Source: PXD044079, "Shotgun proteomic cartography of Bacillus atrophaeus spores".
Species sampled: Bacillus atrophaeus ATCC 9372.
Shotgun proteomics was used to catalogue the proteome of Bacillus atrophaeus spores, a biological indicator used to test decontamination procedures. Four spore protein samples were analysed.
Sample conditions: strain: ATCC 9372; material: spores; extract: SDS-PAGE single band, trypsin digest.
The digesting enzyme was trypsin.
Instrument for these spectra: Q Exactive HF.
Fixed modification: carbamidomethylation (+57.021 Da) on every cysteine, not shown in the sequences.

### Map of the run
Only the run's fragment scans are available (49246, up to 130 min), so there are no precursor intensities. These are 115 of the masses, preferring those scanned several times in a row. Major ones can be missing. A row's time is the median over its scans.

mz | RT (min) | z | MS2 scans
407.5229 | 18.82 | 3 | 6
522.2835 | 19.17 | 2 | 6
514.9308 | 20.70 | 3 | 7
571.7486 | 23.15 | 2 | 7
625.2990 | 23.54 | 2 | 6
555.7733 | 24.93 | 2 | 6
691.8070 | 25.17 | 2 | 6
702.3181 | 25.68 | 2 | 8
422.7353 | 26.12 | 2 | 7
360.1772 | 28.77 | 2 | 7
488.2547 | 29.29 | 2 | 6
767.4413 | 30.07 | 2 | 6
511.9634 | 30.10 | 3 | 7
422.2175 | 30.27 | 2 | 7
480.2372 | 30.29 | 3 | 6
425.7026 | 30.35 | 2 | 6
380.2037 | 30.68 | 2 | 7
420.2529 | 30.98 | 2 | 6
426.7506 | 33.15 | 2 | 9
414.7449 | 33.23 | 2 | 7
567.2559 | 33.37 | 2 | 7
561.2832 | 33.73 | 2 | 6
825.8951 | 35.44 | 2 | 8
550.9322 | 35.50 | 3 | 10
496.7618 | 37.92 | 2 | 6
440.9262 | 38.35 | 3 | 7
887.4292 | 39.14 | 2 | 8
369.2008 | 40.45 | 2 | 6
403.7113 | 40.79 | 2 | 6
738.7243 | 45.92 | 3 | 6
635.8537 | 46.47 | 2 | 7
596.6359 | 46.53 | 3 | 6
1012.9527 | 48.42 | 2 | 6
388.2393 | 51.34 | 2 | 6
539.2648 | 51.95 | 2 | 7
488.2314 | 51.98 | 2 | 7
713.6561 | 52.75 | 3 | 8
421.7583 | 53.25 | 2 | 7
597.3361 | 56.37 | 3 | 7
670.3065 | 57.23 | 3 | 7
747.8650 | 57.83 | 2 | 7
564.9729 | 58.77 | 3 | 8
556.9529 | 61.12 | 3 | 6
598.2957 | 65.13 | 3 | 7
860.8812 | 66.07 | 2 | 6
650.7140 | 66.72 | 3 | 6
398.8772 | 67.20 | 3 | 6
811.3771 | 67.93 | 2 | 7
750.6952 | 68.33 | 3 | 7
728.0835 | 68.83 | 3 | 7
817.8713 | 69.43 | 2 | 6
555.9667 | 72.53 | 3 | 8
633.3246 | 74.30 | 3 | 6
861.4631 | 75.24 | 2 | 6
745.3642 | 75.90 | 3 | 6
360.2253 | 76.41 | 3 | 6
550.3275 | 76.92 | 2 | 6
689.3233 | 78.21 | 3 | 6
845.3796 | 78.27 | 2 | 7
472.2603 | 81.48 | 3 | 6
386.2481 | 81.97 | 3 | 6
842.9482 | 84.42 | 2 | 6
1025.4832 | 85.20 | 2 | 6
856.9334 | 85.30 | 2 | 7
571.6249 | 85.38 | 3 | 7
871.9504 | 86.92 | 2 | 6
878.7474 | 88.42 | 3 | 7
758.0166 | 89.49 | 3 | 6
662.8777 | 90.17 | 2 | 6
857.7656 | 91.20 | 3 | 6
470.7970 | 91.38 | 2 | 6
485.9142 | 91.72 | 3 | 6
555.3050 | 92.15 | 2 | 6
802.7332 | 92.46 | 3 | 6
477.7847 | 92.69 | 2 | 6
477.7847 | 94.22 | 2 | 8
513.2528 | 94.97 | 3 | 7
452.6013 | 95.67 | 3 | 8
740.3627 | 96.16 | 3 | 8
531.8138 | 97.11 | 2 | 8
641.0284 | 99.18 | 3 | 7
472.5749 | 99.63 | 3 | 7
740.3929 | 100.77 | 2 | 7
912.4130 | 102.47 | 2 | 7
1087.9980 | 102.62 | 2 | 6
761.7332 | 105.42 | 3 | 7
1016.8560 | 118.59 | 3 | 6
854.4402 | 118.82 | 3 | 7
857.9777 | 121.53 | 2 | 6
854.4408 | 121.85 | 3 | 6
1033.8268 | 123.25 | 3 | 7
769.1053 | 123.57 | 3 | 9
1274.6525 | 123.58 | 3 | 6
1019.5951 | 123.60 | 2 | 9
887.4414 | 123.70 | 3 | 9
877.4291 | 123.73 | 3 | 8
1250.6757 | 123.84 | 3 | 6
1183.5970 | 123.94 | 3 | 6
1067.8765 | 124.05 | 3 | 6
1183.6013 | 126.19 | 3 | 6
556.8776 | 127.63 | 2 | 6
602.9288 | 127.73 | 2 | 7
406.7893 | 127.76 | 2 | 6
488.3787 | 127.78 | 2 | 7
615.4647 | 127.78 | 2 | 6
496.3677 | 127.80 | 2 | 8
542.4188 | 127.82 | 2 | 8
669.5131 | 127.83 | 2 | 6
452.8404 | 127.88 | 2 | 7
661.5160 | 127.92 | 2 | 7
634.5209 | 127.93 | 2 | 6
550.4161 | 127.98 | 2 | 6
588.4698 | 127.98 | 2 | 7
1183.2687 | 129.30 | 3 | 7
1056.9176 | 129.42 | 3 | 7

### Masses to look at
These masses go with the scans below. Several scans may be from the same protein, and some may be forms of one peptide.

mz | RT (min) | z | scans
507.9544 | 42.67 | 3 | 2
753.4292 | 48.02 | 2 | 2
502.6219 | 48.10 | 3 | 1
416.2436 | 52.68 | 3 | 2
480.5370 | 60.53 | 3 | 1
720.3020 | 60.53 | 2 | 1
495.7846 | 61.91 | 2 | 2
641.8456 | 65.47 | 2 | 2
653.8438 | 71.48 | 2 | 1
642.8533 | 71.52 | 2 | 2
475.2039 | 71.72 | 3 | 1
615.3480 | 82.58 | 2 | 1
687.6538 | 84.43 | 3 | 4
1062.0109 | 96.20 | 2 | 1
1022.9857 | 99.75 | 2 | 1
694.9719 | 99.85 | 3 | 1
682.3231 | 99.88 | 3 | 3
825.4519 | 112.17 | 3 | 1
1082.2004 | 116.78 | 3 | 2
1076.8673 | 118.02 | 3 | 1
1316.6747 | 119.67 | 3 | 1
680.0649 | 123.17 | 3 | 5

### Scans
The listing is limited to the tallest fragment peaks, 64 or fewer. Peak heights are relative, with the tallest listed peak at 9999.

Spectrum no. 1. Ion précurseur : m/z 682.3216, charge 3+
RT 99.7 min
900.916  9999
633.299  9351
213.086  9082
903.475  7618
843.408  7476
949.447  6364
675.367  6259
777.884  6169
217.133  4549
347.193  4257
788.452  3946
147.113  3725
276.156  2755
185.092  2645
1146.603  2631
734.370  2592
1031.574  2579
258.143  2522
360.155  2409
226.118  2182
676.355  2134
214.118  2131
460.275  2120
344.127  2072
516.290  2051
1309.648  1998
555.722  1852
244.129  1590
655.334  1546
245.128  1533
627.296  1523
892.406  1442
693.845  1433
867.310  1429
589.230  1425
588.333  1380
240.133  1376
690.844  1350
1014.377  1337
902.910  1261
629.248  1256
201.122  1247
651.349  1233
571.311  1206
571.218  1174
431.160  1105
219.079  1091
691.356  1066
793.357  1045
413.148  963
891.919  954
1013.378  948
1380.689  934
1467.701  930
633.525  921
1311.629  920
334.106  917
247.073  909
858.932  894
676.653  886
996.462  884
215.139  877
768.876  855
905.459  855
Best hit: FPDMSSAYDKDLSQLAEK
How sure: 99%
Assigned peaks: 900.92 -> y16^2; 633.30 -> y17^3; 213.09 -> internal PD; 903.48 -> y8; 843.41 -> y15^2; 949.45 -> y17^2; 675.37 -> y6; 777.88 -> y14^2; 217.13 -> a2; 347.19 -> y3; 788.45 -> y7; 147.11 -> y1; 276.16 -> y2; 185.09 -> internal PD-28; 1146.60 -> y10; 734.37 -> y13^2; 1031.57 -> y9; 258.14 -> y2-18; 360.16 -> b3; 460.28 -> y4; 344.13 -> internal PDM; 516.29 -> y9^2; 1309.65 -> y11; 244.13 -> internal DK; 655.33 -> y11^2; 245.13 -> b2; 892.41 -> y16-17^2; 589.23 -> internal PDMSSA; 588.33 -> y5; 690.84 -> y12^2; 1014.38 -> b9; 629.25 -> b11^2; 201.12 -> internal LS; 571.31 -> y5-17; 431.16 -> internal PDMS; 219.08 -> internal MS; 793.36 -> b14^2; 891.92 -> y16-18^2; 1380.69 -> y12; 334.11 -> internal DMS; 247.07 -> internal DM; 676.65 -> prec-17^3; 768.88 -> y14-18^2

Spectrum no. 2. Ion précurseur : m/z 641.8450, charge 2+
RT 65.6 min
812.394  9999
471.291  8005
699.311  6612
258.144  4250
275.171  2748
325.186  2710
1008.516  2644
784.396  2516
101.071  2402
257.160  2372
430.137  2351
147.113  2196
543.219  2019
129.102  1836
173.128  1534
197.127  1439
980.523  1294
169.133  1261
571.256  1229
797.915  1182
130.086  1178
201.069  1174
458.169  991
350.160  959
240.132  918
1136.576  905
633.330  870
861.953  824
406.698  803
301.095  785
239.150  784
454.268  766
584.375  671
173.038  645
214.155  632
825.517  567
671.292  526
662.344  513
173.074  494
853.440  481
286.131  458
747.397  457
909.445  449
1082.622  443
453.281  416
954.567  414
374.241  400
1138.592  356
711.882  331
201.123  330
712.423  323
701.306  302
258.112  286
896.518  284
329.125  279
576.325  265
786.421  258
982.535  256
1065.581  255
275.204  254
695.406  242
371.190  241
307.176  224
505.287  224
Best hit: unknown

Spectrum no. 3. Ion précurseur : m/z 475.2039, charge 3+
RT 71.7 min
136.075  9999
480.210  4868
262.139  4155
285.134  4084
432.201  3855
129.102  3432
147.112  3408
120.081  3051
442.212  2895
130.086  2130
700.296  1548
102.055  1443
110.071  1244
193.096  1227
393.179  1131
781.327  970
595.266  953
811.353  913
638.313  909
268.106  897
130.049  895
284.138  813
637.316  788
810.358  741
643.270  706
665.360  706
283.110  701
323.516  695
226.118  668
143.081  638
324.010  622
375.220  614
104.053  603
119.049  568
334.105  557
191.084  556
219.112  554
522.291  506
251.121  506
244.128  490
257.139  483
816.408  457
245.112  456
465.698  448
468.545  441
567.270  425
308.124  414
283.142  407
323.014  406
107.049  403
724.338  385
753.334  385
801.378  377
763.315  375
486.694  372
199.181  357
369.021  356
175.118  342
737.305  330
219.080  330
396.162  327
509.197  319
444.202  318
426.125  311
Best hit: FHFYEGYSMDK
How sure: 99%
Assigned peaks: 136.08 -> imm Y; 480.21 -> y4; 262.14 -> y2; 285.13 -> b2; 432.20 -> b3; 129.10 -> y1-18; 147.11 -> y1; 120.08 -> imm F; 130.09 -> y1-17; 700.30 -> y6; 102.06 -> imm E; 110.07 -> imm H; 393.18 -> y3; 781.33 -> b6; 595.27 -> b4; 643.27 -> y5; 104.05 -> imm M; 334.11 -> internal SMD; 191.08 -> internal SM-28; 244.13 -> y2-18; 257.14 -> a2; 245.11 -> y2-17; 567.27 -> a4; 308.12 -> internal GYS; 753.33 -> a6; 763.32 -> b6-18; 219.08 -> internal SM

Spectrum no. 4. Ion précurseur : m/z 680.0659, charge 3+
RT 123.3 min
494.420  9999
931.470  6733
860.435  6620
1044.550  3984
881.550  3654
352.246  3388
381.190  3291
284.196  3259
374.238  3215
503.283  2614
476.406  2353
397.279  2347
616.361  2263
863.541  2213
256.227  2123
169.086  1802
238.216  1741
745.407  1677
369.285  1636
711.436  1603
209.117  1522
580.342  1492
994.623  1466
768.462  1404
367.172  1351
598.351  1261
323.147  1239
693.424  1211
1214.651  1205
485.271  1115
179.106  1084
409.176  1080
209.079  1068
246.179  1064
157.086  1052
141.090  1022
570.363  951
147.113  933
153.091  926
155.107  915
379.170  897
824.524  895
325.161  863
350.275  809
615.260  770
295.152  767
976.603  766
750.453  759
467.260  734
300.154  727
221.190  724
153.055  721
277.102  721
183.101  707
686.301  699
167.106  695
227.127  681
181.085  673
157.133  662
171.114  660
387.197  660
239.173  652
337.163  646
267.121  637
Best hit: IGLILGSGLGILADEIEGAVK
How sure: 99%
Assigned peaks: 931.47 -> y9; 860.44 -> y8; 1044.55 -> y10; 881.55 -> b10; 284.20 -> b3; 374.24 -> y4; 503.28 -> y5; 397.28 -> b4; 616.36 -> y6; 863.54 -> b10-18; 745.41 -> y7; 369.29 -> a4; 711.44 -> b8; 994.62 -> b11; 598.35 -> y6-18; 693.42 -> b8-18; 1214.65 -> y12; 485.27 -> y5-18; 246.18 -> y2; 147.11 -> y1; 824.52 -> b9; 976.60 -> b11-18; 300.15 -> internal LAD; 171.11 -> b2

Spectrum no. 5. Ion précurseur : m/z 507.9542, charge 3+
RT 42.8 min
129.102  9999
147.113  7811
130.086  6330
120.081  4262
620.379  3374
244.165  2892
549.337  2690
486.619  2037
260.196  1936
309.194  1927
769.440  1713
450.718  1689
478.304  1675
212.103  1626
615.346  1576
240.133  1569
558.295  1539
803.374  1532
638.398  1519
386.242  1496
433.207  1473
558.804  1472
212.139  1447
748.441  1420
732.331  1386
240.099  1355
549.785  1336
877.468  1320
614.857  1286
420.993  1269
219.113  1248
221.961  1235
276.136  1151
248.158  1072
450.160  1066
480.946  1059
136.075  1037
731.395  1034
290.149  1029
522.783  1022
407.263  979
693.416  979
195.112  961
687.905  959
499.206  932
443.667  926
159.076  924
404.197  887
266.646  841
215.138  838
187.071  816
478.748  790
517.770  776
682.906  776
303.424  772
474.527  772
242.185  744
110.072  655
Best hit: M[+15.9949]KQKIEQAAAFIK
How sure: 99%
Assigned peaks: 129.10 -> y1-18; 147.11 -> y1; 130.09 -> y1-17; 120.08 -> imm F; 620.38 -> y6; 549.34 -> y5; 486.62 -> prec-64^3; 260.20 -> y2; 478.30 -> y4; 615.35 -> y11-17^2; 558.30 -> b10^2; 212.14 -> b2-64; 748.44 -> y7; 549.79 -> b10-17^2; 877.47 -> y8; 614.86 -> y11-18^2; 219.11 -> internal AF; 276.14 -> b2; 731.40 -> y7-17; 290.15 -> internal AAF; 522.78 -> b9^2; 407.26 -> y3; 687.91 -> y12^2; 404.20 -> b3; 266.65 -> b4^2; 478.75 -> b8-17^2; 242.19 -> y2-18

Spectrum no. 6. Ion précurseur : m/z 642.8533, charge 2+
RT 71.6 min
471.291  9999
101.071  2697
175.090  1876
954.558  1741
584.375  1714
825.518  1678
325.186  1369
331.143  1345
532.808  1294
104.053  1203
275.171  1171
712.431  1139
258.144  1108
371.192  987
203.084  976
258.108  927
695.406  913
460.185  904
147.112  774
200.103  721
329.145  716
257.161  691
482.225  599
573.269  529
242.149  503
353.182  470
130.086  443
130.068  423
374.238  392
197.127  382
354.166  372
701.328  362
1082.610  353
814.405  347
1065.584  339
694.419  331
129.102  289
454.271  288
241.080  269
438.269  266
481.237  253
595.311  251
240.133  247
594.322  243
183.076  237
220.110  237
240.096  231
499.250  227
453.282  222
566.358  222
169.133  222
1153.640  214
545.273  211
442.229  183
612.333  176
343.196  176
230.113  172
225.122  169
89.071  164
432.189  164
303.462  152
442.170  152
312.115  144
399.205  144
Best hit: MAQELQIPVQK
How sure: 99%
Assigned peaks: 471.29 -> y4; 101.07 -> imm Q; 175.09 -> a2; 954.56 -> y8; 584.38 -> y5; 825.52 -> y7; 325.19 -> internal PVQ; 331.14 -> b3; 532.81 -> y9-18^2; 104.05 -> imm M; 275.17 -> y2; 712.43 -> y6; 258.14 -> y2-17; 371.19 -> internal QEL; 203.08 -> b2; 258.11 -> internal QE; 695.41 -> y6-17; 460.19 -> b4; 147.11 -> y1; 200.10 -> internal AQ; 329.15 -> internal AQE; 257.16 -> y2-18; 573.27 -> b5; 242.15 -> internal LQ; 353.18 -> internal QEL-18; 130.09 -> y1-17; 374.24 -> y3; 197.13 -> internal PV; 701.33 -> b6; 1082.61 -> y9; 814.41 -> b7; 1065.58 -> y9-17; 129.10 -> y1-18; 438.27 -> internal QIPV; 240.10 -> internal QE-18; 499.25 -> internal QELQ; 453.28 -> y4-18; 169.13 -> internal PV-28; 545.27 -> a5; 442.23 -> internal AQEL; 230.11 -> internal QE-28; 432.19 -> a4; 442.17 -> b4-18

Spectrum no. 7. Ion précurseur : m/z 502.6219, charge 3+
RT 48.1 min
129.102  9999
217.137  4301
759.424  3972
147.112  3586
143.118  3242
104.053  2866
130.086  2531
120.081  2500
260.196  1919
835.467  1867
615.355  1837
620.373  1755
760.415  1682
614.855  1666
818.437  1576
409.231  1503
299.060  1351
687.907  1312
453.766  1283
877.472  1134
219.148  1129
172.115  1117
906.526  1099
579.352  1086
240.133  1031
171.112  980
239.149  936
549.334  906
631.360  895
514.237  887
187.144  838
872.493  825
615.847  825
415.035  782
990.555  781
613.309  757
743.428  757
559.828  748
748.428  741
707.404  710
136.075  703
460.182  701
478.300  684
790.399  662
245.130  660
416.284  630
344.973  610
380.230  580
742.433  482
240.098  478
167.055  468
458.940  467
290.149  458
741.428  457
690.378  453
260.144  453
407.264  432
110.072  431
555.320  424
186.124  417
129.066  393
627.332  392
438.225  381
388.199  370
Relative to scan 5, this peptide measures about 16.00 Da lighter. The peaks in common include that scan's y2, y3, y4, y5, y6, y7, y8 and y12^2. Moved by the same mass: scan 5's b2 to 260.14, b3 to 388.20.
Best hit: MKQKIEQAAAFIK
How sure: 99%
Assigned peaks: 129.10 -> y1-18; 147.11 -> y1; 104.05 -> imm M; 130.09 -> y1-17; 120.08 -> imm F; 260.20 -> y2; 615.36 -> y11-17^2; 620.37 -> y6; 614.86 -> y11-18^2; 687.91 -> y12^2; 877.47 -> y8; 549.33 -> y5; 990.56 -> y9; 559.83 -> y10^2; 748.43 -> y7; 478.30 -> y4; 458.94 -> y12^3; 290.15 -> internal AAF; 260.14 -> b2; 407.26 -> y3; 388.20 -> b3

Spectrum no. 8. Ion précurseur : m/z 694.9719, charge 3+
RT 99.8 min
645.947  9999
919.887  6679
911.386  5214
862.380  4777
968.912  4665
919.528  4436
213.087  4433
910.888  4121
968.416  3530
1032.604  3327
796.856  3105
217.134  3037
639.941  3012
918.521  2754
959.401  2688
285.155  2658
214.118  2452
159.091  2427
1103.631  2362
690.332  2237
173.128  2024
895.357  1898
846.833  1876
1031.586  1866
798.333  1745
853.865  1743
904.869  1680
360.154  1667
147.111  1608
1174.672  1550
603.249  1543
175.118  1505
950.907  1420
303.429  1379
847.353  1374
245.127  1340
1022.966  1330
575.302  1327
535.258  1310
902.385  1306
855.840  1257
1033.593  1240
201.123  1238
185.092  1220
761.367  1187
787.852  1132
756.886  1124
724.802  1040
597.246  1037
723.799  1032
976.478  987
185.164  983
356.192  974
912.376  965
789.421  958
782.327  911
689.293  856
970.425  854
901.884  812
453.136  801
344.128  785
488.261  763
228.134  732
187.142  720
Best hit: FPDMSSAYDKDLSQLAEK with a calcium ion in place of two protons (+37.947 Da) (unlocalised)
How sure: 40%
Assigned peaks: 645.95 -> y17^3; 919.89 -> y16^2; 911.39 -> y16-17^2; 862.38 -> y15^2; 968.91 -> b17^2; 910.89 -> y16-18^2; 968.42 -> y17^2; 796.86 -> y14^2; 217.13 -> a2; 959.40 -> y17-18^2; 895.36 -> b16-18^2; 1031.59 -> y9; 853.87 -> y15-17^2; 360.15 -> b3; 147.11 -> y1; 245.13 -> b2; 787.85 -> y14-18^2; 689.29 -> prec-17^3; 344.13 -> internal PDM

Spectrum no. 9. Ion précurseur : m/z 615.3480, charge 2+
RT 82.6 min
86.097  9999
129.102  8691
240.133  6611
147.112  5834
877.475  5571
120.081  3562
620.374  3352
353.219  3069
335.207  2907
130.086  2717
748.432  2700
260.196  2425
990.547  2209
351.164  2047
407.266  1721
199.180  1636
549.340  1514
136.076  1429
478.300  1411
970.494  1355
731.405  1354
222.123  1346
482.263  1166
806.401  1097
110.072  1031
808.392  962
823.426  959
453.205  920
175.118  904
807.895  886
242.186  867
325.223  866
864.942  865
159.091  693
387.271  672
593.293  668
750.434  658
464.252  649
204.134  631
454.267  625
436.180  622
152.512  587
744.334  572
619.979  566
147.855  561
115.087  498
Against scan 7, this peptide measures about 276.16 Da lighter. Shared peaks include that scan's y2, y3, y4, y5, y6, y7, y8 and y9.
Best hit: [-17.0265]-QKIEQAAAFIK
How sure: 99%
Assigned peaks: 86.10 -> imm L/I; 129.10 -> y1-18; 240.13 -> b2; 147.11 -> y1; 877.48 -> y8; 120.08 -> imm F; 620.37 -> y6; 353.22 -> b3; 335.21 -> b3-18; 130.09 -> y1-17; 748.43 -> y7; 260.20 -> y2; 990.55 -> y9; 407.27 -> y3; 549.34 -> y5; 478.30 -> y4; 970.49 -> b9; 731.41 -> y7-17; 222.12 -> b2-18; 482.26 -> b4; 806.40 -> b8-17; 823.43 -> b8; 242.19 -> y2-18; 325.22 -> a3; 593.29 -> b5-17; 464.25 -> b4-18; 454.27 -> a4

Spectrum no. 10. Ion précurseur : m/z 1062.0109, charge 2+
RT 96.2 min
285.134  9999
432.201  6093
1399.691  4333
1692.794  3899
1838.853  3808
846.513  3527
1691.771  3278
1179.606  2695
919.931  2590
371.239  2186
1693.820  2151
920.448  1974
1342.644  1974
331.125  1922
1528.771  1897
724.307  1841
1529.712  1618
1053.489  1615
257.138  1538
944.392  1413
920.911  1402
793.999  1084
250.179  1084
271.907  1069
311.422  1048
Relative to scan 3, this peptide measures about 699.42 Da heavier. The peaks in common include that scan's b2 and b3. Moved by the same mass: that scan's y1 to 846.51 (y7 here), y4 to 1179.61 (y10 here), y6 to 1399.69 (y12 here).
Best hit: FHFYEGYSMDKVTFPVR
How sure: 90%
Assigned peaks: 285.13 -> b2; 432.20 -> b3; 1399.69 -> y12; 1838.85 -> y15; 846.51 -> y7; 1179.61 -> y10; 919.93 -> y15^2; 371.24 -> y3; 1528.77 -> y13; 724.31 -> b5; 1053.49 -> prec-17^2; 257.14 -> a2; 944.39 -> b7

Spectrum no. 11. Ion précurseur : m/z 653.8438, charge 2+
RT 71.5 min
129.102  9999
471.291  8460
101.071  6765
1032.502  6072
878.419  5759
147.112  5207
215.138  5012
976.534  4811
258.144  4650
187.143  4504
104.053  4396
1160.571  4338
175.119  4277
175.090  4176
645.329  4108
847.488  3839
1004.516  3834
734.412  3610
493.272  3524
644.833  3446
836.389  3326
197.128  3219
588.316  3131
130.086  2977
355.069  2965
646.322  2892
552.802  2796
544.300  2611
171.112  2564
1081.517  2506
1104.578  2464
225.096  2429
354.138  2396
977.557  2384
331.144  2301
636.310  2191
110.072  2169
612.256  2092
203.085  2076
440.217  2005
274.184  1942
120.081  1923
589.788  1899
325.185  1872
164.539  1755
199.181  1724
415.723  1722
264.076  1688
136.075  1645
Best hit: not identified

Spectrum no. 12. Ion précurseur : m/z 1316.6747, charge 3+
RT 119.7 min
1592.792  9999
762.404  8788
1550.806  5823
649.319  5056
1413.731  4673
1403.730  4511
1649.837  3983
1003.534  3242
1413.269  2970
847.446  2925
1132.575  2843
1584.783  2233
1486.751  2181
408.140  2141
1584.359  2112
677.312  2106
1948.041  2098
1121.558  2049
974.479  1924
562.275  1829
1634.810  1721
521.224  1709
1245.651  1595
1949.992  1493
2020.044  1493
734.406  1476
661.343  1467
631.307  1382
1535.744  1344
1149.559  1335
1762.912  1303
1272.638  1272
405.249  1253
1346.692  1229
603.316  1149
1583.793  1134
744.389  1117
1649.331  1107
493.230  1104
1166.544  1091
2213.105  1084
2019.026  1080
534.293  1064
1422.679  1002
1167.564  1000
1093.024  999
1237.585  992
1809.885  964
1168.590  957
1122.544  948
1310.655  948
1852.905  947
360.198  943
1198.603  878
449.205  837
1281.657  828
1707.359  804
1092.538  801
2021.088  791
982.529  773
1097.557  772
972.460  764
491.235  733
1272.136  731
Best hit: LKYEDIPDFPVSTVEGHAGQLVFGTLEGVSVVAMQGR at M+2
How sure: 98%
Assigned peaks: 1592.79 -> y31^2; 762.40 -> b6; 1550.81 -> y15; 649.32 -> b5; 1403.73 -> y14; 1649.84 -> y16; 1003.53 -> y10; 847.45 -> y8; 1132.58 -> y11; 1584.78 -> b30-18^2; 1486.75 -> y29^2; 408.14 -> internal YED; 1948.04 -> y19; 1121.56 -> b9; 974.48 -> b8; 562.28 -> y5; 1634.81 -> b31-17^2; 521.22 -> internal YEDI; 1245.65 -> y12; 734.41 -> a6; 661.34 -> y6; 631.31 -> b5-18; 1535.74 -> y30-17^2; 1272.64 -> b23^2 13C; 405.25 -> b3; 1346.69 -> y13; 1583.79 -> y31-18^2; 744.39 -> b6-18; 1649.33 -> y32^2; 2213.11 -> y22; 534.29 -> b4; 1852.91 -> y35^2; 360.20 -> y3; 1198.60 -> b22^2; 1092.54 -> b20^2; 491.24 -> y4; 1272.14 -> b23^2

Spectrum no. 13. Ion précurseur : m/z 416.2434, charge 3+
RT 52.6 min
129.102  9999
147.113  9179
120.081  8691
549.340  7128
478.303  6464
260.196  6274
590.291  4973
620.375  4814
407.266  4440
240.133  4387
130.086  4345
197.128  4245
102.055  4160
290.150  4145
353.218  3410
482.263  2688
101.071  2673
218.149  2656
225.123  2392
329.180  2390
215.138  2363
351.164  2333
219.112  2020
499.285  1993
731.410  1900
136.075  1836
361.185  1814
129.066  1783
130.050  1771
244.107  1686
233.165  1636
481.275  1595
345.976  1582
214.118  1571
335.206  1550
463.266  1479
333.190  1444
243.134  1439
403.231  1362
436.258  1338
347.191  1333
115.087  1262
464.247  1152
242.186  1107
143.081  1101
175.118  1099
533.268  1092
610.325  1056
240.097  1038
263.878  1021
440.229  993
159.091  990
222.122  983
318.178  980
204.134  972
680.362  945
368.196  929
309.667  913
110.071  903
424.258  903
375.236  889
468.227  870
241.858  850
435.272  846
Against scan 9, the neutral mass is about 17.03 Da heavier. The peaks in common include scan 9's y1, y2, y3, y4, y5 and y6. Shifted by that mass: that scan's b4 to 499.29.
Best hit: QKIEQAAAFIK
How sure: 99%
Assigned peaks: 129.10 -> y1-18; 147.11 -> y1; 120.08 -> b2-18^2; 549.34 -> y5; 478.30 -> y4; 260.20 -> y2; 620.38 -> y6; 407.27 -> y3; 240.13 -> b2-17; 130.09 -> y1-17; 102.06 -> imm E; 290.15 -> internal AAF; 353.22 -> b3-17; 482.26 -> b4-17; 101.07 -> a1; 225.12 -> internal IE-18; 215.14 -> internal IE-28; 219.11 -> internal AF; 499.29 -> b4; 731.41 -> y7-17; 361.19 -> internal AAAF; 481.28 -> b4-18; 214.12 -> internal AAA; 243.13 -> internal IE; 403.23 -> internal AAFI; 115.09 -> internal AA-28; 242.19 -> y2-18; 143.08 -> internal AA; 610.33 -> b5-17; 204.13 -> y3^2; 680.36 -> b6-18

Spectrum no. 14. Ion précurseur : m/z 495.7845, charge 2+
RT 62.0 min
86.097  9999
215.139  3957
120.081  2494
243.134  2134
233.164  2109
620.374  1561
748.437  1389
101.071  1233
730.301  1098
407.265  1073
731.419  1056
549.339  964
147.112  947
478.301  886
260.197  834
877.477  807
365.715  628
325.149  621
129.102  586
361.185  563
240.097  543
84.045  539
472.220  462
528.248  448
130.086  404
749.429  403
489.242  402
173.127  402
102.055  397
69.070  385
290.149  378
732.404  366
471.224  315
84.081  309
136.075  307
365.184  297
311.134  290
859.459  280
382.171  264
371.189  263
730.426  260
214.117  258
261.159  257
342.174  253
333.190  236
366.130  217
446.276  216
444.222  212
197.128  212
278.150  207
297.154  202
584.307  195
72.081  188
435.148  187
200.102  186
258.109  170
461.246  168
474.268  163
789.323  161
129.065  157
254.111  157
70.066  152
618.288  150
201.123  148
Relative to scan 13, this peptide measures about 256.15 Da lighter. Recurring here: scan 13's y1, y2, y3, y4, y5 and y6. Moved by the same mass: scan 13's b4 to 243.13 (b2 here).
Best hit: IEQAAAFIK
How sure: 99%
Assigned peaks: 86.10 -> imm L/I; 215.14 -> a2; 120.08 -> imm F; 243.13 -> b2; 233.16 -> internal FI-28; 620.37 -> y6; 748.44 -> y7; 101.07 -> imm Q; 407.27 -> y3; 549.34 -> y5; 147.11 -> y1; 478.30 -> y4; 260.20 -> y2; 877.48 -> y8; 129.10 -> y1-18; 361.19 -> internal AAAF; 240.10 -> internal EQ-18; 84.05 -> imm E-18; 130.09 -> y1-17; 102.06 -> imm E; 290.15 -> internal AAF; 84.08 -> imm K-17; 859.46 -> y8-18; 371.19 -> b3; 214.12 -> internal AAA; 261.16 -> internal FI; 342.17 -> internal QAAA; 584.31 -> b6; 200.10 -> internal QA; 258.11 -> internal EQ

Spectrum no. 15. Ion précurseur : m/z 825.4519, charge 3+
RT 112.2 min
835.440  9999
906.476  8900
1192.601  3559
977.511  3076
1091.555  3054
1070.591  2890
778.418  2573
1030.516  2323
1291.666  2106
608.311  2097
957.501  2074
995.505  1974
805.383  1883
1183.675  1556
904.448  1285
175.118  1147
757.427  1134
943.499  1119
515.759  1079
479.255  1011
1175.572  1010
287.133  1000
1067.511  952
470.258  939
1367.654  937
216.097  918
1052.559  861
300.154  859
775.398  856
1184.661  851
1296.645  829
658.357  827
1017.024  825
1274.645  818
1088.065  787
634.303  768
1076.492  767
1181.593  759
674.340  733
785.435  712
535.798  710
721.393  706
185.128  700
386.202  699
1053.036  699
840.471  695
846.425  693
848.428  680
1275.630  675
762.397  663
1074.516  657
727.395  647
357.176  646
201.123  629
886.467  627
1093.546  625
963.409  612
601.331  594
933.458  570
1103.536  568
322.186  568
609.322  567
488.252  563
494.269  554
Best hit: VMKELGVEALIVTNAAGGINTAFR
How sure: 99%
Assigned peaks: 835.44 -> y8; 906.48 -> y9; 1192.60 -> y12; 977.51 -> y10; 1091.56 -> y11; 1070.59 -> b10; 778.42 -> y7; 1291.67 -> y13; 608.31 -> y5; 957.50 -> b9; 1183.68 -> b11; 175.12 -> y1; 757.43 -> b7; 479.26 -> b9^2; 1175.57 -> y12-17; 287.13 -> internal TNA; 216.10 -> internal TN; 300.15 -> internal ELG; 658.36 -> b6; 1274.65 -> y13-17; 535.80 -> b10^2; 721.39 -> y6; 185.13 -> internal AL; 386.20 -> internal VTNA; 357.18 -> internal GVEA; 201.12 -> internal VT; 886.47 -> b8; 601.33 -> b5; 322.19 -> y2; 488.25 -> b4; 494.27 -> y4

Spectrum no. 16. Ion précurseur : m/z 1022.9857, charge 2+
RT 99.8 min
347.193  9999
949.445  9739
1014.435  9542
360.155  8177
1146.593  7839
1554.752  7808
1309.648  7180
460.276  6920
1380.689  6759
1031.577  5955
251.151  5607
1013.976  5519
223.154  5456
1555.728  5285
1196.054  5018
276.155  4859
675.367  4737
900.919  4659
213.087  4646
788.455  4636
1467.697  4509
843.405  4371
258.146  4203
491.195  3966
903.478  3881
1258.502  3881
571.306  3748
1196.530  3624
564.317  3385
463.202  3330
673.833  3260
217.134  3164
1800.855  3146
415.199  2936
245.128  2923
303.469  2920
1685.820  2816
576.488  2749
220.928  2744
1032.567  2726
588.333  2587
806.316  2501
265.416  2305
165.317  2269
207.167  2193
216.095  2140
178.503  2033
Same neutral mass as scan 1, at another charge and at about the same time. The peaks in common include that scan's y8, y9, y10, y11, y12, y15^2, y16^2 and y17^2.
Best hit: FPDMSSAYDKDLSQLAEK
How sure: 99%
Assigned peaks: 347.19 -> y3; 949.45 -> y17^2; 360.16 -> b3; 1146.59 -> y10; 1554.75 -> y14; 1309.65 -> y11; 460.28 -> y4; 1380.69 -> y12; 1031.58 -> y9; 1013.98 -> prec-18^2; 276.16 -> y2; 675.37 -> y6; 900.92 -> y16^2; 213.09 -> internal PD; 788.46 -> y7; 843.41 -> y15^2; 258.15 -> y2-18; 491.20 -> b4; 903.48 -> y8; 571.31 -> y5-17; 463.20 -> a4; 217.13 -> a2; 245.13 -> b2; 1685.82 -> y15; 588.33 -> y5; 216.10 -> internal SQ

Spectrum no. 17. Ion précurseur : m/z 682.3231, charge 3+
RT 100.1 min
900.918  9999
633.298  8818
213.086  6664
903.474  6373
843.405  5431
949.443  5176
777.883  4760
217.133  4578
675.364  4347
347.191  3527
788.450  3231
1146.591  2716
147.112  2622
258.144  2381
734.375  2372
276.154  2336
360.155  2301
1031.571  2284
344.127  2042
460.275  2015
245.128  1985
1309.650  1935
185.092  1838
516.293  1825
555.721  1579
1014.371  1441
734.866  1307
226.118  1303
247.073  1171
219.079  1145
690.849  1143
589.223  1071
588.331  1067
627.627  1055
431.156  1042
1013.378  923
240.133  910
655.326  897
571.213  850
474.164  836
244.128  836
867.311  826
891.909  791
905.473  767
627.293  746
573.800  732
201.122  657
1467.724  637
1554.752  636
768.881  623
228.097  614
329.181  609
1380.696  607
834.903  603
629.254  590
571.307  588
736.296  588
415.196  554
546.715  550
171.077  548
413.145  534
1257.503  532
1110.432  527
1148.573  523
Same precursor as scan 1 and at about the same time. The peaks in common include scan 1's y12, y12^2, y13^2, y14^2, y15^2, y16^2, y17^2 and y17^3.
Best hit: FPDMSSAYDKDLSQLAEK
How sure: 99%
Assigned peaks: 900.92 -> y16^2; 633.30 -> y17^3; 213.09 -> internal PD; 903.47 -> y8; 843.41 -> y15^2; 949.44 -> y17^2; 777.88 -> y14^2; 217.13 -> a2; 675.36 -> y6; 347.19 -> y3; 788.45 -> y7; 1146.59 -> y10; 147.11 -> y1; 258.14 -> y2-18; 734.38 -> y13^2; 276.15 -> y2; 360.16 -> b3; 1031.57 -> y9; 344.13 -> internal PDM; 460.28 -> y4; 245.13 -> b2; 1309.65 -> y11; 185.09 -> internal PD-28; 516.29 -> y9^2; 1014.37 -> b9; 247.07 -> internal DM; 219.08 -> internal MS; 690.85 -> y12^2; 589.22 -> internal PDMSSA; 588.33 -> y5; 431.16 -> internal PDMS; 655.33 -> y11^2; 244.13 -> internal DK; 891.91 -> y16-18^2; 573.80 -> y10^2; 201.12 -> internal LS; 1467.72 -> y13; 1554.75 -> y14; 768.88 -> y14-18^2; 329.18 -> y3-18; 1380.70 -> y12; 629.25 -> b11^2; 571.31 -> y5-17; 736.30 -> b7; 1257.50 -> b11

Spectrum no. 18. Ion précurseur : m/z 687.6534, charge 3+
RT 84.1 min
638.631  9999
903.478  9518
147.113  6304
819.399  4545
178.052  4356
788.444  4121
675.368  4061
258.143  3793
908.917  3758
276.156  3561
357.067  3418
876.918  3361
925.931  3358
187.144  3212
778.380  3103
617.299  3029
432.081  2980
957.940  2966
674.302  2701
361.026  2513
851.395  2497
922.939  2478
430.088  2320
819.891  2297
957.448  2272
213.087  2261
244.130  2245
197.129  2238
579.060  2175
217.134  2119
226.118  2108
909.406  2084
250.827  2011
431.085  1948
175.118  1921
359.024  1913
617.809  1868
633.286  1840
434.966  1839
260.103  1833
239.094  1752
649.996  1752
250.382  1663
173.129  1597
Against scan 16, this peptide measures about 15.98 Da heavier. Shared peaks include scan 16's y2, y6, y7 and y8. Shifted by that mass, divided by the ion's charge: scan 16's y15^2 to 851.40, y16^2 to 908.92, y17^2 to 957.45.
Best hit: FPDM[+15.9949]SSAYDKDLSQLAEK
How sure: 90%
Assigned peaks: 638.63 -> y17^3; 903.48 -> y8; 147.11 -> y1; 819.40 -> y15-64^2; 788.44 -> y7; 675.37 -> y6; 258.14 -> y2-18; 908.92 -> y16^2; 276.16 -> y2; 876.92 -> y16-64^2; 851.40 -> y15^2; 957.45 -> y17^2; 217.13 -> a2

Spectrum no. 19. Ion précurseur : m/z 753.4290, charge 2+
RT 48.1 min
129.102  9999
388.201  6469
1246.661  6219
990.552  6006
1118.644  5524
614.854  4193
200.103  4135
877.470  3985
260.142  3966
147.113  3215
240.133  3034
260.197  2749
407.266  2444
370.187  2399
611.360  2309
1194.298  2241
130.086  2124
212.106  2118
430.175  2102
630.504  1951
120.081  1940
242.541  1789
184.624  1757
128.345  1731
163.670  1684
The same neutral mass as scan 7, in a different charge state and at about the same time. The peaks in common include that scan's b2, b3, y1, y2, y3, y8 and y9.
Best hit: MKQKIEQAAAFIK
How sure: 99%
Assigned peaks: 129.10 -> y1-18; 388.20 -> b3; 1246.66 -> b11; 990.55 -> y9; 1118.64 -> y10; 614.85 -> y11-18^2; 200.10 -> internal QA; 877.47 -> y8; 260.14 -> b2; 147.11 -> y1; 260.20 -> y2; 407.27 -> y3; 370.19 -> b3-18; 611.36 -> b5-18; 130.09 -> y1-17; 120.08 -> imm F

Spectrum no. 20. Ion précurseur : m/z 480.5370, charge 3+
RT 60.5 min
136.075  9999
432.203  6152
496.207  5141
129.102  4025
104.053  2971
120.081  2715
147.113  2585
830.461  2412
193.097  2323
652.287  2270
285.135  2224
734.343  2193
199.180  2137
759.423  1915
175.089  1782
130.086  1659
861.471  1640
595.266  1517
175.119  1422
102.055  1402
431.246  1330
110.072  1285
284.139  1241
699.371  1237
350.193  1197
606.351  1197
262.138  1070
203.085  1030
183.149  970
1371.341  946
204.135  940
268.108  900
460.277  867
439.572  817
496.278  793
Compared with scan 3, this peptide measures about 16.00 Da heavier. Recurring here: scan 3's b2, b3, b4, y1 and y2. Moved by the same mass: scan 3's y4 to 496.21.
Best hit: FHFYEGYSM[+15.9949]DK
How sure: 99%
Assigned peaks: 136.08 -> imm Y; 432.20 -> b3; 496.21 -> y4; 129.10 -> y1-18; 104.05 -> imm M; 120.08 -> imm F; 147.11 -> y1; 285.14 -> b2; 130.09 -> y1-17; 595.27 -> b4; 102.06 -> imm E; 110.07 -> imm H; 262.14 -> y2

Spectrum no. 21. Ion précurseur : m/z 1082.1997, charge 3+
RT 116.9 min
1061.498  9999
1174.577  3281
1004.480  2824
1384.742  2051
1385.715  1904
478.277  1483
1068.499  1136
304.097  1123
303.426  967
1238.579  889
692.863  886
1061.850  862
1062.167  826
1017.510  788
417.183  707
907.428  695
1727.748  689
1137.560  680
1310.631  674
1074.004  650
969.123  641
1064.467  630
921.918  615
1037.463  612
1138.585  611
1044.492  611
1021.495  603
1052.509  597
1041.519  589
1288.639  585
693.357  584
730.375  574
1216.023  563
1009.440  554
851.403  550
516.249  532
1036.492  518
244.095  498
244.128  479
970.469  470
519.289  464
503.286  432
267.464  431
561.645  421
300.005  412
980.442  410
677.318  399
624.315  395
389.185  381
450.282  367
Best hit: AGDLM[+15.9949]IITDHINFMGTNPLIGPNEADFGVR
How sure: 85%
Assigned peaks: 1061.50 -> y10; 1174.58 -> y11; 1004.48 -> y9; 1384.74 -> y13; 478.28 -> y4; 692.86 -> y13^2; 907.43 -> y8; 1310.63 -> b12; 921.92 -> b17-18^2; 1044.49 -> y10-17; 730.38 -> b7; 244.10 -> b3; 970.47 -> b18-18^2

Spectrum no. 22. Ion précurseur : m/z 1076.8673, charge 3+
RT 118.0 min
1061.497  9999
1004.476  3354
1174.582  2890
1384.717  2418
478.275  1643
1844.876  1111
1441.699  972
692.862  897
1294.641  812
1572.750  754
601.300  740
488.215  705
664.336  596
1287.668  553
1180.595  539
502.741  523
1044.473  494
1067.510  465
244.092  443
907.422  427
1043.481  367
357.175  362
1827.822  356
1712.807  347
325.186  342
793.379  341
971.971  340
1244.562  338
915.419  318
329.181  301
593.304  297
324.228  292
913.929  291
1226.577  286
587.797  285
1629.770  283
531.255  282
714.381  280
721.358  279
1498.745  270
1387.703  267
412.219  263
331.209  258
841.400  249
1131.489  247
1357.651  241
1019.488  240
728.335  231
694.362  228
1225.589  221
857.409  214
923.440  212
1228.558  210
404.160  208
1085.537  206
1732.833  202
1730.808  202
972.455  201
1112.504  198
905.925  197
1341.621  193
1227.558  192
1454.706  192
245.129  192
Compared with scan 21, this peptide measures about 16.00 Da lighter. Shared peaks include that scan's b3, y4, y8, y9, y10, y11, y13 and y13^2. Shifted by that mass: scan 21's b7 to 714.38, b12 to 1294.64.
Best hit: AGDLMIITDHINFMGTNPLIGPNEADFGVR
How sure: 99%
Assigned peaks: 1061.50 -> y10; 1004.48 -> y9; 1174.58 -> y11; 1384.72 -> y13; 478.28 -> y4; 1844.88 -> b17; 1441.70 -> b13; 692.86 -> y13^2; 1294.64 -> b12; 1572.75 -> b14; 601.30 -> b6; 488.22 -> b5; 664.34 -> y6; 1287.67 -> y12; 1180.60 -> b11; 502.74 -> y9^2; 1044.47 -> y10-17; 1067.51 -> b10; 244.09 -> b3; 907.42 -> y8; 1043.48 -> y10-18; 357.18 -> b4; 1827.82 -> b17-17; 1712.81 -> b16-18; 325.19 -> internal NPL; 793.38 -> y7; 329.18 -> a4; 593.30 -> y5; 324.23 -> internal PLI; 913.93 -> b17-18^2; 587.80 -> y11^2; 1629.77 -> b15; 531.26 -> y10^2; 714.38 -> b7; 721.36 -> b13^2; 1498.75 -> y14; 331.21 -> y3; 1019.49 -> b19-17^2; 404.16 -> internal MGTN; 1730.81 -> b16; 245.13 -> internal LM

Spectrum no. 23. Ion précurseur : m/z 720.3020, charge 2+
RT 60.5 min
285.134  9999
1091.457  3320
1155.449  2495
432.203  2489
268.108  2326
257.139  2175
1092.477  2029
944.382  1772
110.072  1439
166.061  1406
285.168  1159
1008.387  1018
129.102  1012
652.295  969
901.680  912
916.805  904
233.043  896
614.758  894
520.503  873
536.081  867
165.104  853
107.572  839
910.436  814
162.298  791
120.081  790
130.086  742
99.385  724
Compared with scan 10, this peptide measures about 683.42 Da lighter. Recurring here: that scan's b2, b3 and b7. Moved by the same mass: that scan's y15 to 1155.45 (y9 here).
Best hit: FHFYEGYSM[+15.9949]DK
How sure: 90%
Assigned peaks: 285.13 -> b2; 1091.46 -> y9-64; 1155.45 -> y9; 432.20 -> b3; 257.14 -> a2; 944.38 -> b7; 110.07 -> imm H; 1008.39 -> y8; 129.10 -> y1-18; 120.08 -> imm F; 130.09 -> y1-17

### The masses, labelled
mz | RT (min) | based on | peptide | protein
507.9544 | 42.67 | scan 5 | M[+15.9949]KQKIEQAAAFIK | Purine nucleoside phosphorylase (A0ABN3ZAJ5)
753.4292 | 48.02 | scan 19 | MKQKIEQAAAFIK | Purine nucleoside phosphorylase (A0ABN3ZAJ5)
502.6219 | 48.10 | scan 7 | MKQKIEQAAAFIK | Purine nucleoside phosphorylase (A0ABN3ZAJ5)
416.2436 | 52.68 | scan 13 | QKIEQAAAFIK | Purine nucleoside phosphorylase (A0ABN3ZAJ5)
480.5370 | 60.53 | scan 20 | FHFYEGYSM[+15.9949]DK | Purine nucleoside phosphorylase (A0ABN3ZAJ5)
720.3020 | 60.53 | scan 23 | FHFYEGYSM[+15.9949]DK | Purine nucleoside phosphorylase (A0ABN3ZAJ5)
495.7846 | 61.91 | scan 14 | IEQAAAFIK | Purine nucleoside phosphorylase (A0ABN3ZAJ5)
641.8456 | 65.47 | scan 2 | unknown | -
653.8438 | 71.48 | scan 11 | unknown | -
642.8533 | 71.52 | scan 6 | MAQELQIPVQK | Purine nucleoside phosphorylase (A0ABN3ZAJ5)
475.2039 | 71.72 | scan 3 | FHFYEGYSMDK | Purine nucleoside phosphorylase (A0ABN3ZAJ5)
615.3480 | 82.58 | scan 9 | [-17.0265]-QKIEQAAAFIK | Purine nucleoside phosphorylase (A0ABN3ZAJ5)
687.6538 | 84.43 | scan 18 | FPDM[+15.9949]SSAYDKDLSQLAEK | Purine nucleoside phosphorylase (A0ABN3ZAJ5)
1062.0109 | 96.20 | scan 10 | FHFYEGYSMDKVTFPVR | Purine nucleoside phosphorylase (A0ABN3ZAJ5)
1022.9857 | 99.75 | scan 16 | FPDMSSAYDKDLSQLAEK | Purine nucleoside phosphorylase (A0ABN3ZAJ5)
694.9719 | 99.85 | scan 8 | FPDMSSAYDKDLSQLAEK with a calcium ion in place of two protons (+37.947 Da); the site is not settled (only a guess) | Purine nucleoside phosphorylase (A0ABN3ZAJ5), if the peptide is right
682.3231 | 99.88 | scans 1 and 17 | FPDMSSAYDKDLSQLAEK | Purine nucleoside phosphorylase (A0ABN3ZAJ5)
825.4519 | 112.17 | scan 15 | VMKELGVEALIVTNAAGGINTAFR | Purine nucleoside phosphorylase (A0ABN3ZAJ5)
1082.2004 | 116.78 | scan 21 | AGDLM[+15.9949]IITDHINFMGTNPLIGPNEADFGVR | Purine nucleoside phosphorylase (A0ABN3ZAJ5)
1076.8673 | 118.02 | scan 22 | AGDLMIITDHINFMGTNPLIGPNEADFGVR | Purine nucleoside phosphorylase (A0ABN3ZAJ5)
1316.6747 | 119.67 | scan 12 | LKYEDIPDFPVSTVEGHAGQLVFGTLEGVSVVAMQGR at M+2 | Purine nucleoside phosphorylase (A0ABN3ZAJ5)
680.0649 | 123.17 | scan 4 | IGLILGSGLGILADEIEGAVK | Purine nucleoside phosphorylase (A0ABN3ZAJ5)

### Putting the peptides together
- Scans 1, 3, 4, 5, 6, 7, 9, 10, 12, 13, 14, 15, 16, 17, 18, 19, 20, 21, 22 and 23: 11 peptides of Purine nucleoside phosphorylase (BATR1942_10025, A0ABN3ZAJ5). These scans cover residues 1-13 and 22-179 of its 271 residues. Scan 8 may belong here too.